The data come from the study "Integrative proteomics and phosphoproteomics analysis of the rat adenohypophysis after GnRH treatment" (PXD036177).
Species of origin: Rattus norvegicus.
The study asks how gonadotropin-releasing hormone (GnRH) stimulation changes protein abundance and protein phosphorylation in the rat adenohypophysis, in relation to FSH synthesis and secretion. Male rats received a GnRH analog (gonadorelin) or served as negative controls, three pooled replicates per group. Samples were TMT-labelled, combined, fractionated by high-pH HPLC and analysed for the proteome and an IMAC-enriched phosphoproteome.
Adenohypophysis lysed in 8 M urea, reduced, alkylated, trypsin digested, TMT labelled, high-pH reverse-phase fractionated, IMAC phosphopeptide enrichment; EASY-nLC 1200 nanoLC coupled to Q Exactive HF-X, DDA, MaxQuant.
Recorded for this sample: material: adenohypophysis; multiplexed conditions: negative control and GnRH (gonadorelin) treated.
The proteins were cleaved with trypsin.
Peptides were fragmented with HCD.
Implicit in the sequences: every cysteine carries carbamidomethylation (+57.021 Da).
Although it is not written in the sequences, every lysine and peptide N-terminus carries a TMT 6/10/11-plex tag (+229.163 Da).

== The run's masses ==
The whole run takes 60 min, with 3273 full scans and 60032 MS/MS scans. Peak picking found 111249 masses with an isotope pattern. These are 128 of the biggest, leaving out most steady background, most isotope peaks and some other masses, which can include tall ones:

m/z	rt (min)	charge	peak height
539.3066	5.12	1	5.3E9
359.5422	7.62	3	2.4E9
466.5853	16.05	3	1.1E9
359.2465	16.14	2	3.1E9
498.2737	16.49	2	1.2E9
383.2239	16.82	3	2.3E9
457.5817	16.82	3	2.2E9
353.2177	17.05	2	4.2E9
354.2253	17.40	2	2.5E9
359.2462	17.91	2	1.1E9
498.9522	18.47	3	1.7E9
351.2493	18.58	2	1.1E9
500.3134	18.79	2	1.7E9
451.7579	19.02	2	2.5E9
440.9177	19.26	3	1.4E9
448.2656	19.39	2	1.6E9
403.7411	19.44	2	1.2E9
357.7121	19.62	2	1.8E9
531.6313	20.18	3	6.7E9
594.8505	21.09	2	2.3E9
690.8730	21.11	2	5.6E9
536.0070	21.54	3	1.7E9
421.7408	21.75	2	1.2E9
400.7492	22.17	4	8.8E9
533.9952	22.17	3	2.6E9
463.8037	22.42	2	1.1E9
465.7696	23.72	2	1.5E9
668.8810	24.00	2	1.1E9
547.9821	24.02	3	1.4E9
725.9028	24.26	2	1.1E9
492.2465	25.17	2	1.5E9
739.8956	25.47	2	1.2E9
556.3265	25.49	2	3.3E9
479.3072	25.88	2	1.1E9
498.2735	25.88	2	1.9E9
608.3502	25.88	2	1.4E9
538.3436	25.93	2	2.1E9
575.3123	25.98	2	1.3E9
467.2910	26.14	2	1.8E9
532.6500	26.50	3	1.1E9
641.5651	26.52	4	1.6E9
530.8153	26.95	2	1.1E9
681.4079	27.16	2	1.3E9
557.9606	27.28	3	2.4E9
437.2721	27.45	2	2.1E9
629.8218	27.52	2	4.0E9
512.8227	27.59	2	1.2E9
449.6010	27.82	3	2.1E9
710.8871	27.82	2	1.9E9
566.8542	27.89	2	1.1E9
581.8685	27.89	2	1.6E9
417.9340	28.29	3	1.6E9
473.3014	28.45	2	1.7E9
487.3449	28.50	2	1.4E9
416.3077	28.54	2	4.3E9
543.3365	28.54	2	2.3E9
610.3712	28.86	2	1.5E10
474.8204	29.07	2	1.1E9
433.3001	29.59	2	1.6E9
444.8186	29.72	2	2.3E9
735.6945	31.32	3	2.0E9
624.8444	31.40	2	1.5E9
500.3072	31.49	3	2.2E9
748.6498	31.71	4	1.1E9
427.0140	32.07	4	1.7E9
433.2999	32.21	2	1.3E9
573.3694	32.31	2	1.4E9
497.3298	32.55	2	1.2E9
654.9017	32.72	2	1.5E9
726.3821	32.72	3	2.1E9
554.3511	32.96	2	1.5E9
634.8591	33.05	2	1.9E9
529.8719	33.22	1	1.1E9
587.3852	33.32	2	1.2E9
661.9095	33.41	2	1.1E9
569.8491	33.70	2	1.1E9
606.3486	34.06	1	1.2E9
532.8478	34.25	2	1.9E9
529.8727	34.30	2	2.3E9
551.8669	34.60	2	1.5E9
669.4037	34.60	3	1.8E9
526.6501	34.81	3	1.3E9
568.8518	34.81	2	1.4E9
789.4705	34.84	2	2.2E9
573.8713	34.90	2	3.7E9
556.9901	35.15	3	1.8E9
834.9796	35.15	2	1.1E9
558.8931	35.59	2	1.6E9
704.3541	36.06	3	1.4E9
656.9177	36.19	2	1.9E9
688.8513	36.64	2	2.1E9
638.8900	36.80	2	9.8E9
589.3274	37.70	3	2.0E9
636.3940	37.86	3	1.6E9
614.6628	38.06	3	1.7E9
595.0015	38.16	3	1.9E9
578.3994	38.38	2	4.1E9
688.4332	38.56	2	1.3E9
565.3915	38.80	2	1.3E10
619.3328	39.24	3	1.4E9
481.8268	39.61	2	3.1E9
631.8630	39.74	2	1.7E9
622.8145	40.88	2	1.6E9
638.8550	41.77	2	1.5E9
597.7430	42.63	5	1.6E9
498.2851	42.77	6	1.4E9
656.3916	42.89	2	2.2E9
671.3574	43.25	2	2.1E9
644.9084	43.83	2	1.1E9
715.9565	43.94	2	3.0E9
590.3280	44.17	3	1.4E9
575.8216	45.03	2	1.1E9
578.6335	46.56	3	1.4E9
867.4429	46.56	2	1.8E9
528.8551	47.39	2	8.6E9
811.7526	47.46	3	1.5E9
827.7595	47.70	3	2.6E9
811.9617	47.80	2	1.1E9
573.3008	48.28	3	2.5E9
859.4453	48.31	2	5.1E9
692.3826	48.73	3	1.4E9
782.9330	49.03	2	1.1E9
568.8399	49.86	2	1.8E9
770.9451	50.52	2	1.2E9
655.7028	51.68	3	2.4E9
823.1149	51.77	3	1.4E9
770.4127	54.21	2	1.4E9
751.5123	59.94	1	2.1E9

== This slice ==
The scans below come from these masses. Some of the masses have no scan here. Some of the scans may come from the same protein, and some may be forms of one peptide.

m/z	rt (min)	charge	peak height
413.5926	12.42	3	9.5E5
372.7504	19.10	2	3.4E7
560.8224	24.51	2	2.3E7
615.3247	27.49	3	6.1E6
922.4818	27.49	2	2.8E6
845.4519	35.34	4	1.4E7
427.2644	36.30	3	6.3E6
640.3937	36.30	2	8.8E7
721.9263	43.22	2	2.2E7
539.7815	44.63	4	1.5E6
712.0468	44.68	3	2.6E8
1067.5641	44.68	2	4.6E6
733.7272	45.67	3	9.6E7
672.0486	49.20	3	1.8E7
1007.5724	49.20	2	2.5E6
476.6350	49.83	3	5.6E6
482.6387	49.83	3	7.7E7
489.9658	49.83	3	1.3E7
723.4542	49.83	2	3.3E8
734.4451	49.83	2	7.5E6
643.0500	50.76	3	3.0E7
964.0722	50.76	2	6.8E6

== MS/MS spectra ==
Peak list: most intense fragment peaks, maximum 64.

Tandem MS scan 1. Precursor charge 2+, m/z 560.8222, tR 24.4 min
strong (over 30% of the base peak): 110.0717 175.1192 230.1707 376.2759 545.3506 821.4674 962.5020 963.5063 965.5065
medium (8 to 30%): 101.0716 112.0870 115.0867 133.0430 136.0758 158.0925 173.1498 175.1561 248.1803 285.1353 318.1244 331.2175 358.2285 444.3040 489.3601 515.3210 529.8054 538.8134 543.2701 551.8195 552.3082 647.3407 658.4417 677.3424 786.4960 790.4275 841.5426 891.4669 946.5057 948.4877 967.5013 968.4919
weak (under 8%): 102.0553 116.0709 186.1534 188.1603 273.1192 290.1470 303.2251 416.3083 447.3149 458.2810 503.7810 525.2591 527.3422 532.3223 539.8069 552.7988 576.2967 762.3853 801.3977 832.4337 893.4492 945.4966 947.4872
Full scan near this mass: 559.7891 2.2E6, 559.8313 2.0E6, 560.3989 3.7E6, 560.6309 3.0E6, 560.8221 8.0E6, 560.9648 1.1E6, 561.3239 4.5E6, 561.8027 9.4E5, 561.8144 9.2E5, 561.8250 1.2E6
Matched peaks:
  175.1192 y1
  576.2967 y4
  677.3424 y5
  790.4275 y6
  331.2175 b1
  444.3040 b2
  545.3506 b3
  658.4417 b4
  786.4960 b5
  158.0925 y1-17
  318.1244 y2-17
  527.3422 b3-18
  303.2251 a1
  416.3083 a2
  551.8195 precursor-18^2
  552.3082 precursor-17^2
  101.0716 imm. Q
  112.0870 imm. R-17
  133.0430 imm. C(cam)
  230.1707 tag ion
Peptide matches:
1. TITLQCR (prob. 99%)

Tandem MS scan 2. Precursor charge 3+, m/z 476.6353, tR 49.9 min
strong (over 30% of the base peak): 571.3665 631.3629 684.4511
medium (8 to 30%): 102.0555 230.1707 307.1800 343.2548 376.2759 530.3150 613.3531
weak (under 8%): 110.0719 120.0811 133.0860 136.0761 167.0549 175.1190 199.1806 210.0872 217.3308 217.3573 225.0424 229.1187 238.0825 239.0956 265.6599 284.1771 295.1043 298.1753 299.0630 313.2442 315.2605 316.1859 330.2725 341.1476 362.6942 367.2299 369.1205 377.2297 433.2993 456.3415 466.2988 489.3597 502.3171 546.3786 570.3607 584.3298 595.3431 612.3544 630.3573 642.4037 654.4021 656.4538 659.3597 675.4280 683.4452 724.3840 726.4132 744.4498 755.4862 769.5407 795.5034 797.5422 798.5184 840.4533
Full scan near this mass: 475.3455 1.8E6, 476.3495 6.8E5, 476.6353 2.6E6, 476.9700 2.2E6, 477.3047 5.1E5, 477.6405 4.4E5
Matched peaks:
  376.2759 y1
  433.2993 y2
  502.3171 y3
  631.3629 y4
  316.1859 y4^2
  744.4498 y5
  343.2548 b1
  456.3415 b2
  571.3665 b3
  684.4511 b4
  797.5422 b5
  613.3531 y4-18
  307.1800 y4-18^2
  315.2605 a1
  656.4538 a4
  769.5407 a5
  229.1187 int LD
  102.0555 imm. E
  230.1707 tag ion
Peptide matches:
1. ILDLIES[Dehydrated]GK (prob. 80%)
2. ILDLIE[Dehydrated]SGK (prob. 5%)
These differ only in where the modification sits.

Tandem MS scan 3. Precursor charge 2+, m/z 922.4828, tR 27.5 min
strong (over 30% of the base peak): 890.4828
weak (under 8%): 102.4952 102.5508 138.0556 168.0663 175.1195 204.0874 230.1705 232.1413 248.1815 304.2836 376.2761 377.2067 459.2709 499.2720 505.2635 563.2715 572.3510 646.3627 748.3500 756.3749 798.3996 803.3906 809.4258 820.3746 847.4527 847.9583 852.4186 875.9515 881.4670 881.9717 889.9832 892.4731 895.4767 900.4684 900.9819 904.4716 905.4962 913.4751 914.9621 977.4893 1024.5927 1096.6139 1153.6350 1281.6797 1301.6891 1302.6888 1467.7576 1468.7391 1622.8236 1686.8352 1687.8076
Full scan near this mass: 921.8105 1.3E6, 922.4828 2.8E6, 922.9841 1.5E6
Matched peaks:
  175.1195 y1
  232.1413 y2
  459.2709 y5
  572.3510 y6
  1024.5927 y10
  1153.6350 y11
  1467.7576 y14
  377.2067 b1
  563.2715 b3
  820.3746 b5
  499.2720 b3-64
  756.3749 b5-64
  890.4828 precursor-64^2
  913.4751 precursor-18^2
  230.1705 tag ion
Peptide matches:
1. M[Oxidation]GEQEPVQQLGAVGR (prob. 90%)

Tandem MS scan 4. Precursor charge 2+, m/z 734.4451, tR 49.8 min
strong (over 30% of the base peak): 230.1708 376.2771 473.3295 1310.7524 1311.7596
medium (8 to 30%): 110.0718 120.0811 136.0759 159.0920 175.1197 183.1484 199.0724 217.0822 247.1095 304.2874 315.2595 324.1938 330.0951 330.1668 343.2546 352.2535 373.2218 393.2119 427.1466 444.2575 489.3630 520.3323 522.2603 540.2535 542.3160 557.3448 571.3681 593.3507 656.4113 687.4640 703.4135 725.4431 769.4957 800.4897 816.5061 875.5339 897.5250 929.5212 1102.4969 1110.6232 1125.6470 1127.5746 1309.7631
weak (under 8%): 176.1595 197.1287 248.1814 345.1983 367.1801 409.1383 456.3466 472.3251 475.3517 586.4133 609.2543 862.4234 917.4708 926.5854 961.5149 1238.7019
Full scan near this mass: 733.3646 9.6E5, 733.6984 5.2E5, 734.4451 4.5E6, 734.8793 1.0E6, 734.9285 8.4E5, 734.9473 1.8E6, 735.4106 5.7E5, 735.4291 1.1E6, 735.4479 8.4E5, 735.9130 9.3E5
Matched peaks:
  376.2771 y1
  520.3323 y3
  875.5339 y6
  1125.6470 y8
  343.2546 b1
  456.3466 b2
  593.3507 b3
  373.2218 y5-17^2
  315.2595 a1
  725.4431 precursor-18^2
  230.1708 tag ion
Peptide matches:
1. ILDLIESGK with a sodium ion in place of a proton (+21.982 Da); the site is not settled (prob. 90%)

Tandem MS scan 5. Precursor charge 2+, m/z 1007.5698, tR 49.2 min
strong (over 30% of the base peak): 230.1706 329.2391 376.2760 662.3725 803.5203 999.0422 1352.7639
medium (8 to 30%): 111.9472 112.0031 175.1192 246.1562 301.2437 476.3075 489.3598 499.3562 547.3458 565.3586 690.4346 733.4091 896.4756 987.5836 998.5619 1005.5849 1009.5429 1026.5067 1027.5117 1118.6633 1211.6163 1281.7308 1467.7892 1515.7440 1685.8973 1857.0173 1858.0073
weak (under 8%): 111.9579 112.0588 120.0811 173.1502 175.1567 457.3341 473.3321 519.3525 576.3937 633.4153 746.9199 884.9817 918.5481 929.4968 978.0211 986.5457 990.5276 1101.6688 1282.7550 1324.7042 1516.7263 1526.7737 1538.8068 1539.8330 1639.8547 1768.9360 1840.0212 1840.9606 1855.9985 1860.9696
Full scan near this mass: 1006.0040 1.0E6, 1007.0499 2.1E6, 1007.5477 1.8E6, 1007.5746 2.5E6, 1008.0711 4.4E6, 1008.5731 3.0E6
Matched peaks:
  376.2760 y1
  489.3598 y2
  576.3937 y3
  633.4153 y4
  690.4346 y5
  803.5203 y6
  918.5481 y7
  1005.5849 y8
  1118.6633 y9
  1281.7308 y10
  1352.7639 y11
  1467.7892 y12
  1685.8973 y14
  329.2391 b1
  476.3075 b2
  547.3458 b3
  662.3725 b4
  733.4091 b5
  896.4756 b6
  1211.6163 b9
  1324.7042 b10
  301.2437 a1
  519.3525 a3
  998.5619 precursor-18^2
  120.0811 imm. F
  230.1706 tag ion
Peptide matches:
1. VFAN[Deamidated]AYLSDLGGSIK (prob. 99%)

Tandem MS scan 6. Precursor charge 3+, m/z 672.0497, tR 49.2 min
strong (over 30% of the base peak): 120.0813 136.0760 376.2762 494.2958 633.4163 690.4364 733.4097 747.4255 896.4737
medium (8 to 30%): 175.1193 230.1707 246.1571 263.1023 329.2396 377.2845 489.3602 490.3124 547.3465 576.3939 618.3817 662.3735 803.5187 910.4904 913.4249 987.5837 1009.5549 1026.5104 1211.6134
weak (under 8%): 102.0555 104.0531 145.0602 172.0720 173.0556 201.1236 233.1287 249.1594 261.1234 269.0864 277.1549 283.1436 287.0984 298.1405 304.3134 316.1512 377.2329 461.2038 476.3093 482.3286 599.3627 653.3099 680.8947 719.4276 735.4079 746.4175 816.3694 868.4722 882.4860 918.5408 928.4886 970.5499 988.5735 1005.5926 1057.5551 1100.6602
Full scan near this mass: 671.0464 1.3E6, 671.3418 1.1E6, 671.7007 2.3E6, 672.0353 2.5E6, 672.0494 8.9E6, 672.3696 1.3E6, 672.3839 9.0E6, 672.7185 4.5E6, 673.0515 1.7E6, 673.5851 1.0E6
Same neutral mass as scan 5, in a different charge state and at about the same time. The peaks in common include scan 5's b9, y1, y2, y3, y4, y5, y6 and y7.
Matched peaks:
  376.2762 y1
  489.3602 y2
  576.3939 y3
  633.4163 y4
  690.4364 y5
  803.5187 y6
  918.5408 y7
  329.2396 b1
  476.3093 b2
  547.3465 b3
  662.3735 b4
  733.4097 b5
  896.4737 b6
  1009.5549 b7
  1211.6134 b9
  1100.6602 y9-18
  145.0602 int GS
  201.1236 int LS
  249.1594 int YL-28
  277.1549 int YL
  298.1405 int LSD-18
  316.1512 int LSD
  120.0813 imm. F
  136.0760 imm. Y
  230.1707 tag ion
Peptide matches:
1. VFAN[Deamidated]AYLSDLGGSIK (prob. 99%)

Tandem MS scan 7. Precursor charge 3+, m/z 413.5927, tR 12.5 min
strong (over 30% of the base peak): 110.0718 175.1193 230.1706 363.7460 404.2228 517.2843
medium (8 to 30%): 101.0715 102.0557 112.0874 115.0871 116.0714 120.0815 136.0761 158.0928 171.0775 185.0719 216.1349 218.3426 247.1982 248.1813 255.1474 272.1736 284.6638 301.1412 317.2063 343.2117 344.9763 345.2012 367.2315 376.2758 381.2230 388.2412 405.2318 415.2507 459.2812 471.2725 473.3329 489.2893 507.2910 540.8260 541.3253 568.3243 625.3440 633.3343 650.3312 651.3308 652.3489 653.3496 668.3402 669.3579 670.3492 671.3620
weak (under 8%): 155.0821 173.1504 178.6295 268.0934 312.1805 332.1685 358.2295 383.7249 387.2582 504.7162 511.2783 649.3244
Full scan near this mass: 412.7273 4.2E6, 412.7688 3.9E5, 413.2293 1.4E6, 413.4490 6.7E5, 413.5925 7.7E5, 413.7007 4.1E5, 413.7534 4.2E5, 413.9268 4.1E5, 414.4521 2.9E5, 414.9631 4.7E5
Matched peaks: -
Peptide matches: no peptide assigned

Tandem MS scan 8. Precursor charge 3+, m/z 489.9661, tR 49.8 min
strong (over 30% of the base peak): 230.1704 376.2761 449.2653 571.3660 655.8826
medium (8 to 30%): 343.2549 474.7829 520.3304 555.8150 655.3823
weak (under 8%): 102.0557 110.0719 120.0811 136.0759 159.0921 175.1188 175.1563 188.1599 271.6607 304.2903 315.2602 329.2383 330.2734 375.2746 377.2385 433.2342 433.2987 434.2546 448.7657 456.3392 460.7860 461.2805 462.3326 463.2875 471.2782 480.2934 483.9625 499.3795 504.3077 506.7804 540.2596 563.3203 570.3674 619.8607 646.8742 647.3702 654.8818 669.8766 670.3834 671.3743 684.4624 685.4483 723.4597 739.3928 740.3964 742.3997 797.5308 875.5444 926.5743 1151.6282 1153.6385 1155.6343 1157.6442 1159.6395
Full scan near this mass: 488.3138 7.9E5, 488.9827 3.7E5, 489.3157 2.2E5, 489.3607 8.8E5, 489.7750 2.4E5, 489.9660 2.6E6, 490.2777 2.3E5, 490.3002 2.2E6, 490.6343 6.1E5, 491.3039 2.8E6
The same neutral mass as scan 4, at another charge and at about the same time. A modification may sit on another residue here, which would move the fragments between the two sites. The peaks in common include scan 4's b1, b2, y1 and y3.
Matched peaks:
  376.2761 y1
  433.2987 y2
  520.3304 y3
  449.2653 y6^2
  506.7804 y7^2
  563.3203 y8^2
  343.2549 b1
  456.3392 b2
  571.3660 b3
  797.5308 b5
  315.2602 a1
  483.9625 precursor-18^3
  230.1704 tag ion
Peptide matches:
1. ILDLIESGK and a sodium ion in place of a proton (+21.982 Da), position not fixed by the fragments (prob. 90%)

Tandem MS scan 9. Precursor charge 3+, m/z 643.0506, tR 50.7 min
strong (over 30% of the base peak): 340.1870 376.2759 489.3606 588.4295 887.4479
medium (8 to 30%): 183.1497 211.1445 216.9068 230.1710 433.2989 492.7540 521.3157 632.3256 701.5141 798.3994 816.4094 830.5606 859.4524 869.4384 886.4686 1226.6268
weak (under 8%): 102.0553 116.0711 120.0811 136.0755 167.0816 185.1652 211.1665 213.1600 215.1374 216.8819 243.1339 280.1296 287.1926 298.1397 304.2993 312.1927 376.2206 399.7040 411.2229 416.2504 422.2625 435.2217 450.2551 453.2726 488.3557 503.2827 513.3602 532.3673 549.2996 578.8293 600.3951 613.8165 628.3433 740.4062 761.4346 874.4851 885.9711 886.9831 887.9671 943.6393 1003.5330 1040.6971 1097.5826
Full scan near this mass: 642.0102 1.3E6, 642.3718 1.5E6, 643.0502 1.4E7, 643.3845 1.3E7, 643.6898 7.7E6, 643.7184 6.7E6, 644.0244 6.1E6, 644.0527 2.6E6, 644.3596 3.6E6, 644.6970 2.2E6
Matched peaks:
  376.2759 y1
  489.3606 y2
  588.4295 y3
  701.5141 y4
  830.5606 y5
  943.6393 y6
  1040.6971 y7
  416.2504 b1
  503.2827 b2
  632.3256 b3
  816.4094 b5
  887.4479 b6
  1097.5826 b8
  1226.6268 b9
  798.3994 b5-18
  869.4384 b6-18
  859.4524 a6
  183.1497 int PL-28
  185.1652 int LV-28
  211.1445 int PL
  213.1600 int LV
  215.1374 int LE-28
  243.1339 int LE
  340.1870 int PLE
  411.2229 int APLE
  453.2726 int PLEL
  102.0553 imm. E
  230.1710 tag ion
Peptide matches:
1. WSEPSAPLELVIK (prob. 99%)

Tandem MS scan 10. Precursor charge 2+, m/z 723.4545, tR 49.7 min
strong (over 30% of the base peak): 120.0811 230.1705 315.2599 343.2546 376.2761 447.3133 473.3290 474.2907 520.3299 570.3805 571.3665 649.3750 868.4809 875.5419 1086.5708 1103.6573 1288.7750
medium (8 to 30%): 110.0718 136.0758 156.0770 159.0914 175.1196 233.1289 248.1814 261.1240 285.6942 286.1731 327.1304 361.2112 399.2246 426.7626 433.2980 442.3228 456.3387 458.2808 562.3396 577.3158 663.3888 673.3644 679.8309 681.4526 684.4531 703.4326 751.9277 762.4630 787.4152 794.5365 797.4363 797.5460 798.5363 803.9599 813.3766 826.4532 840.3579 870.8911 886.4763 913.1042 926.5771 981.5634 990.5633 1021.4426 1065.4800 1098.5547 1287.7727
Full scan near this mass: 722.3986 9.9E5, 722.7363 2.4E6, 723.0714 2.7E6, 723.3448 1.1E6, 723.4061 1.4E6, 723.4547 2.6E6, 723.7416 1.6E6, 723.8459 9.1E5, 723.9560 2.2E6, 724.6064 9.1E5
Compared with scan 4, this peptide measures about 21.98 Da lighter. Shared peaks include scan 4's b1, b2, y1, y3 and y6. Shifted by that mass: scan 4's b3 to 571.3665, y8 to 1103.6573.
Matched peaks:
  376.2761 y1
  433.2980 y2
  520.3299 y3
  649.3750 y4
  762.4630 y5
  875.5419 y6
  990.5633 y7
  1103.6573 y8
  343.2546 b1
  456.3387 b2
  571.3665 b3
  684.4531 b4
  926.5771 b6
  315.2599 a1
  230.1705 tag ion
Peptide matches:
1. ILDLIESGK (prob. 99%)

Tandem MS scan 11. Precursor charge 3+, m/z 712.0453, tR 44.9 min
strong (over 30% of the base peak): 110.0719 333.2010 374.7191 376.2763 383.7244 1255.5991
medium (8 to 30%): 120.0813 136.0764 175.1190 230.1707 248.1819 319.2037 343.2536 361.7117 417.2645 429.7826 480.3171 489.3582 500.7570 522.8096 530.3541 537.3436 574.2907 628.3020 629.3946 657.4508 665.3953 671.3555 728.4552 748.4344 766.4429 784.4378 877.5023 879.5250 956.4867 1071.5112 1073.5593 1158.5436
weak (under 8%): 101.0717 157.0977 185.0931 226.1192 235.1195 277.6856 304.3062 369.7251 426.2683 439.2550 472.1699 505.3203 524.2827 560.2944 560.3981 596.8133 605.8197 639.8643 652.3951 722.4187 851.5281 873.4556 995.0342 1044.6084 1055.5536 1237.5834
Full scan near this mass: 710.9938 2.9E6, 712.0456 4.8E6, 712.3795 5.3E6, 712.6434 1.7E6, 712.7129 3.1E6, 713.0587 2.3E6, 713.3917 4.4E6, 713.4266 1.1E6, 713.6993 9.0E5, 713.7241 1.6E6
Matched peaks:
  175.1190 y1
  524.2827 y4
  671.3555 y5
  784.4378 y6
  956.4867 y8
  1071.5112 y9
  1158.5436 y10
  1255.5991 y11
  628.3020 y11^2
  343.2536 b1
  480.3171 b2
  665.3953 b4
  333.2010 b4^2
  766.4429 b5
  383.7244 b5^2
  879.5250 b6
  1237.5834 y11-18
  748.4344 b5-18
  374.7191 b5-18^2
  851.5281 a6
  157.0977 int PS-28
  185.0931 int PS
  472.1699 int PSDGD
  101.0717 imm. Q
  110.0719 imm. H
  120.0813 imm. F
  230.1707 tag ion
Peptide matches:
1. IHGQTIPSDGDIFTFTR (prob. 99%)

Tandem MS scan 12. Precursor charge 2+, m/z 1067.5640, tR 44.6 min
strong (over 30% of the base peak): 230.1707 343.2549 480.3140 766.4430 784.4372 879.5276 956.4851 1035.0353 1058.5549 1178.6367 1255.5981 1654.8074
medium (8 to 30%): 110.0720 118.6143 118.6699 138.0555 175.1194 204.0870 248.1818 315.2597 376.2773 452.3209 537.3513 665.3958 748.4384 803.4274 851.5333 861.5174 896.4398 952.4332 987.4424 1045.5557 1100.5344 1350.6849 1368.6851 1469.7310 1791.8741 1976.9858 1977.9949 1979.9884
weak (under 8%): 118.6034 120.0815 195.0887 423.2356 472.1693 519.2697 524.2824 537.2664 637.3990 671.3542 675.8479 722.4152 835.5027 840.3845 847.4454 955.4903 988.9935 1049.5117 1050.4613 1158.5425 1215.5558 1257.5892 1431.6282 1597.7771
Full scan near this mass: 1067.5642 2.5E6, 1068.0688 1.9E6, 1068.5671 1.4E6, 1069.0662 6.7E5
The same neutral mass as scan 11, at another charge and at about the same time. The peaks in common include scan 11's b6, y1, y4, y5, y6, y8, y10 and y11.
Matched peaks:
  175.1194 y1
  423.2356 y3
  524.2824 y4
  671.3542 y5
  784.4372 y6
  956.4851 y8
  1158.5425 y10
  1255.5981 y11
  1368.6851 y12
  1469.7310 y13
  1597.7771 y14
  1654.8074 y15
  1791.8741 y16
  896.4398 y16^2
  343.2549 b1
  480.3140 b2
  665.3958 b4
  766.4430 b5
  879.5276 b6
  1178.6367 b9
  1350.6849 b11
  675.8479 b11^2
  748.4384 b5-18
  861.5174 b6-18
  847.4454 b14-18^2
  315.2597 a1
  452.3209 a2
  637.3990 a4
  851.5333 a6
  1058.5549 precursor-18^2
  195.0887 int HG
  472.1693 int PSDGD
  110.0720 imm. H
  120.0815 imm. F
  230.1707 tag ion
Peptide matches:
1. IHGQTIPSDGDIFTFTR (prob. 99%)

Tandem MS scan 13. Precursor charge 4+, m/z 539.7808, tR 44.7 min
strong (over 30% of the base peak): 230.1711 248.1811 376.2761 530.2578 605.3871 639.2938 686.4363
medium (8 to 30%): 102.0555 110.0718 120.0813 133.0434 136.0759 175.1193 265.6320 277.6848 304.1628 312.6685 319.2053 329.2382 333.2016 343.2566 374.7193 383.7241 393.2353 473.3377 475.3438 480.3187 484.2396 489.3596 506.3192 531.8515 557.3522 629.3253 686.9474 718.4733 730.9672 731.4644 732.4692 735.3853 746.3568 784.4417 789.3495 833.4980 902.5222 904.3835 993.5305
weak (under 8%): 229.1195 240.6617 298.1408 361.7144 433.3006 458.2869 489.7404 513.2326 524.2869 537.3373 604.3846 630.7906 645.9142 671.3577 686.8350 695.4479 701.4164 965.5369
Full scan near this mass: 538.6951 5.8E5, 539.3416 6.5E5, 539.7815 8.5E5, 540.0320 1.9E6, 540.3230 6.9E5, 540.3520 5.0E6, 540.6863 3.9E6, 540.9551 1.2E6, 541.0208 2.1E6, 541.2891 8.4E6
Against scan 11, the neutral mass is about 21.98 Da heavier. Shared peaks include scan 11's b1, b2, b4^2, b5^2, y1, y4, y5 and y6. Shifted by that mass, divided by the ion's charge: that scan's y11^2 to 639.2938.
Matched peaks:
  175.1193 y1
  524.2869 y4
  671.3577 y5
  784.4417 y6
  639.2938 y11^2
  746.3568 y13^2
  343.2566 b1
  480.3187 b2
  240.6617 b2^2
  537.3373 b3
  333.2016 b4^2
  383.7241 b5^2
  629.3253 b10^2
  686.8350 b11^2
  630.7906 y11-17^2
  374.7193 b5-18^2
  110.0718 imm. H
  120.0813 imm. F
  230.1711 tag ion
Peptide matches:
1. IHGQTIPSDGDIFTFTR + a sodium ion in place of a proton (+21.982 Da) (site open) (prob. 90%)

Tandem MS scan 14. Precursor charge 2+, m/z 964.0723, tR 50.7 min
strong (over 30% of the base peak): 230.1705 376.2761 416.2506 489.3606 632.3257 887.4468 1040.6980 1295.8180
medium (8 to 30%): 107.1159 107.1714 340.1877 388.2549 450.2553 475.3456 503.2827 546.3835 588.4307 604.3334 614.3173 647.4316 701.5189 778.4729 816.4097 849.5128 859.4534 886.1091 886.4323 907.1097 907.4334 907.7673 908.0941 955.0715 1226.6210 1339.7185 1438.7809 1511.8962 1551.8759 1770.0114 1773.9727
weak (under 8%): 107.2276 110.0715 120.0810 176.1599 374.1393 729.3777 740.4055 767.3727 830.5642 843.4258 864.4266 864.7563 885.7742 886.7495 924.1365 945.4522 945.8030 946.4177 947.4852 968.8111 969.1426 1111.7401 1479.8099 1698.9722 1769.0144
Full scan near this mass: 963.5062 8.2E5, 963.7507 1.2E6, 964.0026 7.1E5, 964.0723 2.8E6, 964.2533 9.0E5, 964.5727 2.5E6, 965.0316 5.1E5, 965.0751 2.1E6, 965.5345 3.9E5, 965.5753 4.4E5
The same neutral mass as scan 9, at another charge and at about the same time. Recurring here: that scan's b6, b9, y1, y2, y3, y4, y5 and y7.
Matched peaks:
  376.2761 y1
  489.3606 y2
  588.4307 y3
  701.5189 y4
  830.5642 y5
  1040.6980 y7
  1111.7401 y8
  1295.8180 y10
  1511.8962 y12
  416.2506 b1
  503.2827 b2
  632.3257 b3
  729.3777 b4
  816.4097 b5
  887.4468 b6
  1226.6210 b9
  1339.7185 b10
  1438.7809 b11
  1551.8759 b12
  614.3173 b3-18
  388.2549 a1
  604.3334 a3
  859.4534 a6
  955.0715 precursor-18^2
  340.1877 int PLE
  230.1705 tag ion
Peptide matches:
1. WSEPSAPLELVIK (prob. 99%)

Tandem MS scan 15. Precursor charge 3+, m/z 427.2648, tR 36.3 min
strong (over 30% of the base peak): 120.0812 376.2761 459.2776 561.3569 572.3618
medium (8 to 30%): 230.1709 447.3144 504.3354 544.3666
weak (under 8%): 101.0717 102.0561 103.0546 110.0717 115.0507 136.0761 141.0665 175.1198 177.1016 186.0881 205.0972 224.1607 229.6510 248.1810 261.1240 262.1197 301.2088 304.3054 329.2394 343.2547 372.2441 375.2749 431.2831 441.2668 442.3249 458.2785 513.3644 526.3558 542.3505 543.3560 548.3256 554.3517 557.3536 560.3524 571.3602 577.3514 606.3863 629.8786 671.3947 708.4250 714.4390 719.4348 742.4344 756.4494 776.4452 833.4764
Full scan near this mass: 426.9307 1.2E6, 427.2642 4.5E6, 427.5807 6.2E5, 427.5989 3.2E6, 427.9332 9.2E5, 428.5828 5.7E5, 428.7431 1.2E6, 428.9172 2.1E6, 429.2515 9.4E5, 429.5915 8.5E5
Matched peaks:
  376.2761 y1
  447.3144 y2
  224.1607 y2^2
  504.3354 y3
  561.3569 y4
  708.4250 y5
  301.2088 b1
  372.2441 b2
  459.2776 b3
  572.3618 b4
  719.4348 b5
  776.4452 b6
  833.4764 b7
  441.2668 b3-18
  554.3517 b4-18
  431.2831 a3
  544.3666 a4
  115.0507 int GG
  177.1016 int FG-28
  186.0881 int GGA
  205.0972 int FG
  262.1197 int FGG
  120.0812 imm. F
  230.1709 tag ion
Peptide matches:
1. AASIFGGAK (prob. 99%)

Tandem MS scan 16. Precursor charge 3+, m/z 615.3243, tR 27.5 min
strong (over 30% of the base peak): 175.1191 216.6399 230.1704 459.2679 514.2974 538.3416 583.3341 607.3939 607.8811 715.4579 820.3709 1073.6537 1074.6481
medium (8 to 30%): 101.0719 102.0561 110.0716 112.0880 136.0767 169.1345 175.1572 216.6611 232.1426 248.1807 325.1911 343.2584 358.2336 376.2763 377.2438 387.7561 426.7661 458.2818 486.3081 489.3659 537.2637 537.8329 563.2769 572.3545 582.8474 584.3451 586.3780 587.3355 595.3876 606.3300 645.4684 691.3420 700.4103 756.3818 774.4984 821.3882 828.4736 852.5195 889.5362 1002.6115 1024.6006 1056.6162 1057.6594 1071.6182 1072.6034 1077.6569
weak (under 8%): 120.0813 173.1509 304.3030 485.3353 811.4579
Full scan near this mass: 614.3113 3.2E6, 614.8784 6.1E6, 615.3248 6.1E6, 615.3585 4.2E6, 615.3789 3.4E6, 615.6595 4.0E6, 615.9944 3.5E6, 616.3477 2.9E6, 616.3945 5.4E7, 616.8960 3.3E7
Same neutral mass as scan 3, in a different charge state and at about the same time. The peaks in common include scan 3's b3, b5, y1, y2, y5, y6 and y10.
Matched peaks:
  175.1191 y1
  232.1426 y2
  459.2679 y5
  572.3545 y6
  700.4103 y7
  828.4736 y8
  1024.6006 y10
  563.2769 b3
  691.3420 b4
  820.3709 b5
  811.4579 y8-17
  756.3818 b5-64
  101.0719 imm. Q
  102.0561 imm. E
  112.0880 imm. R-17
  230.1704 tag ion
Peptide matches:
1. M[Oxidation]GEQEPVQQLGAVGR (prob. 99%)

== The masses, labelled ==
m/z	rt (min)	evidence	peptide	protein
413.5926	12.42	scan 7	no label	-
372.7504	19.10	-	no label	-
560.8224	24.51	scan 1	TITLQCR	Igsf1
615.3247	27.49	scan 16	M[Oxidation]GEQEPVQQLGAVGR	Igsf1
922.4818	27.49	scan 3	M[Oxidation]GEQEPVQQLGAVGR	Igsf1
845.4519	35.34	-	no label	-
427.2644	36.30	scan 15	AASIFGGAK	Eif4b
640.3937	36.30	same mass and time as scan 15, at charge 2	AASIFGGAK	Eif4b
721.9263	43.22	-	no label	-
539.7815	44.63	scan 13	IHGQTIPSDGDIFTFTR with a sodium ion in place of a proton (+21.982 Da) (unlocalised)	Aldh1a1
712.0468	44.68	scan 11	IHGQTIPSDGDIFTFTR	Aldh1a1
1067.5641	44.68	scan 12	IHGQTIPSDGDIFTFTR	Aldh1a1
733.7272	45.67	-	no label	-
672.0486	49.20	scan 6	VFAN[Deamidated]AYLSDLGGSIK	Aldh1a1
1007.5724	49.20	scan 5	VFAN[Deamidated]AYLSDLGGSIK	Aldh1a1
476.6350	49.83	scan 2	ILDLIES[Dehydrated]GK (site uncertain)	Aldh1a1 (or a close relative)
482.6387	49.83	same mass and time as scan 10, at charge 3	ILDLIESGK	Aldh1a1 (or a close relative)
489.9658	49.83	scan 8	ILDLIESGK, carrying a sodium ion in place of a proton (+21.982 Da) at an undetermined site	Aldh1a1 (or a close relative)
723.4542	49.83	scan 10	ILDLIESGK	Aldh1a1 (or a close relative)
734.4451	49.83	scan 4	ILDLIESGK, carrying a sodium ion in place of a proton (+21.982 Da) at an undetermined site	Aldh1a1 (or a close relative)
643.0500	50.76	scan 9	WSEPSAPLELVIK	Igsf1
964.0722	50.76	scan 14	WSEPSAPLELVIK	Igsf1

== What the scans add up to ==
- Scans 1, 3, 9, 14 and 16: 3 peptides of Immunoglobulin superfamily member 1 (Igsf1, Q925N6). These scans cover residues 418-424, 701-715 and 745-757 of its 1320 residues.
- Scans 2, 4, 5, 6, 8, 10, 11, 12 and 13: 3 peptides of Aldehyde dehydrogenase 1A1 (Aldh1a1, P51647). These scans cover residues 114-128, 140-156 and 354-362 of its 501 residues. 1 of the peptides could also come from a close relative.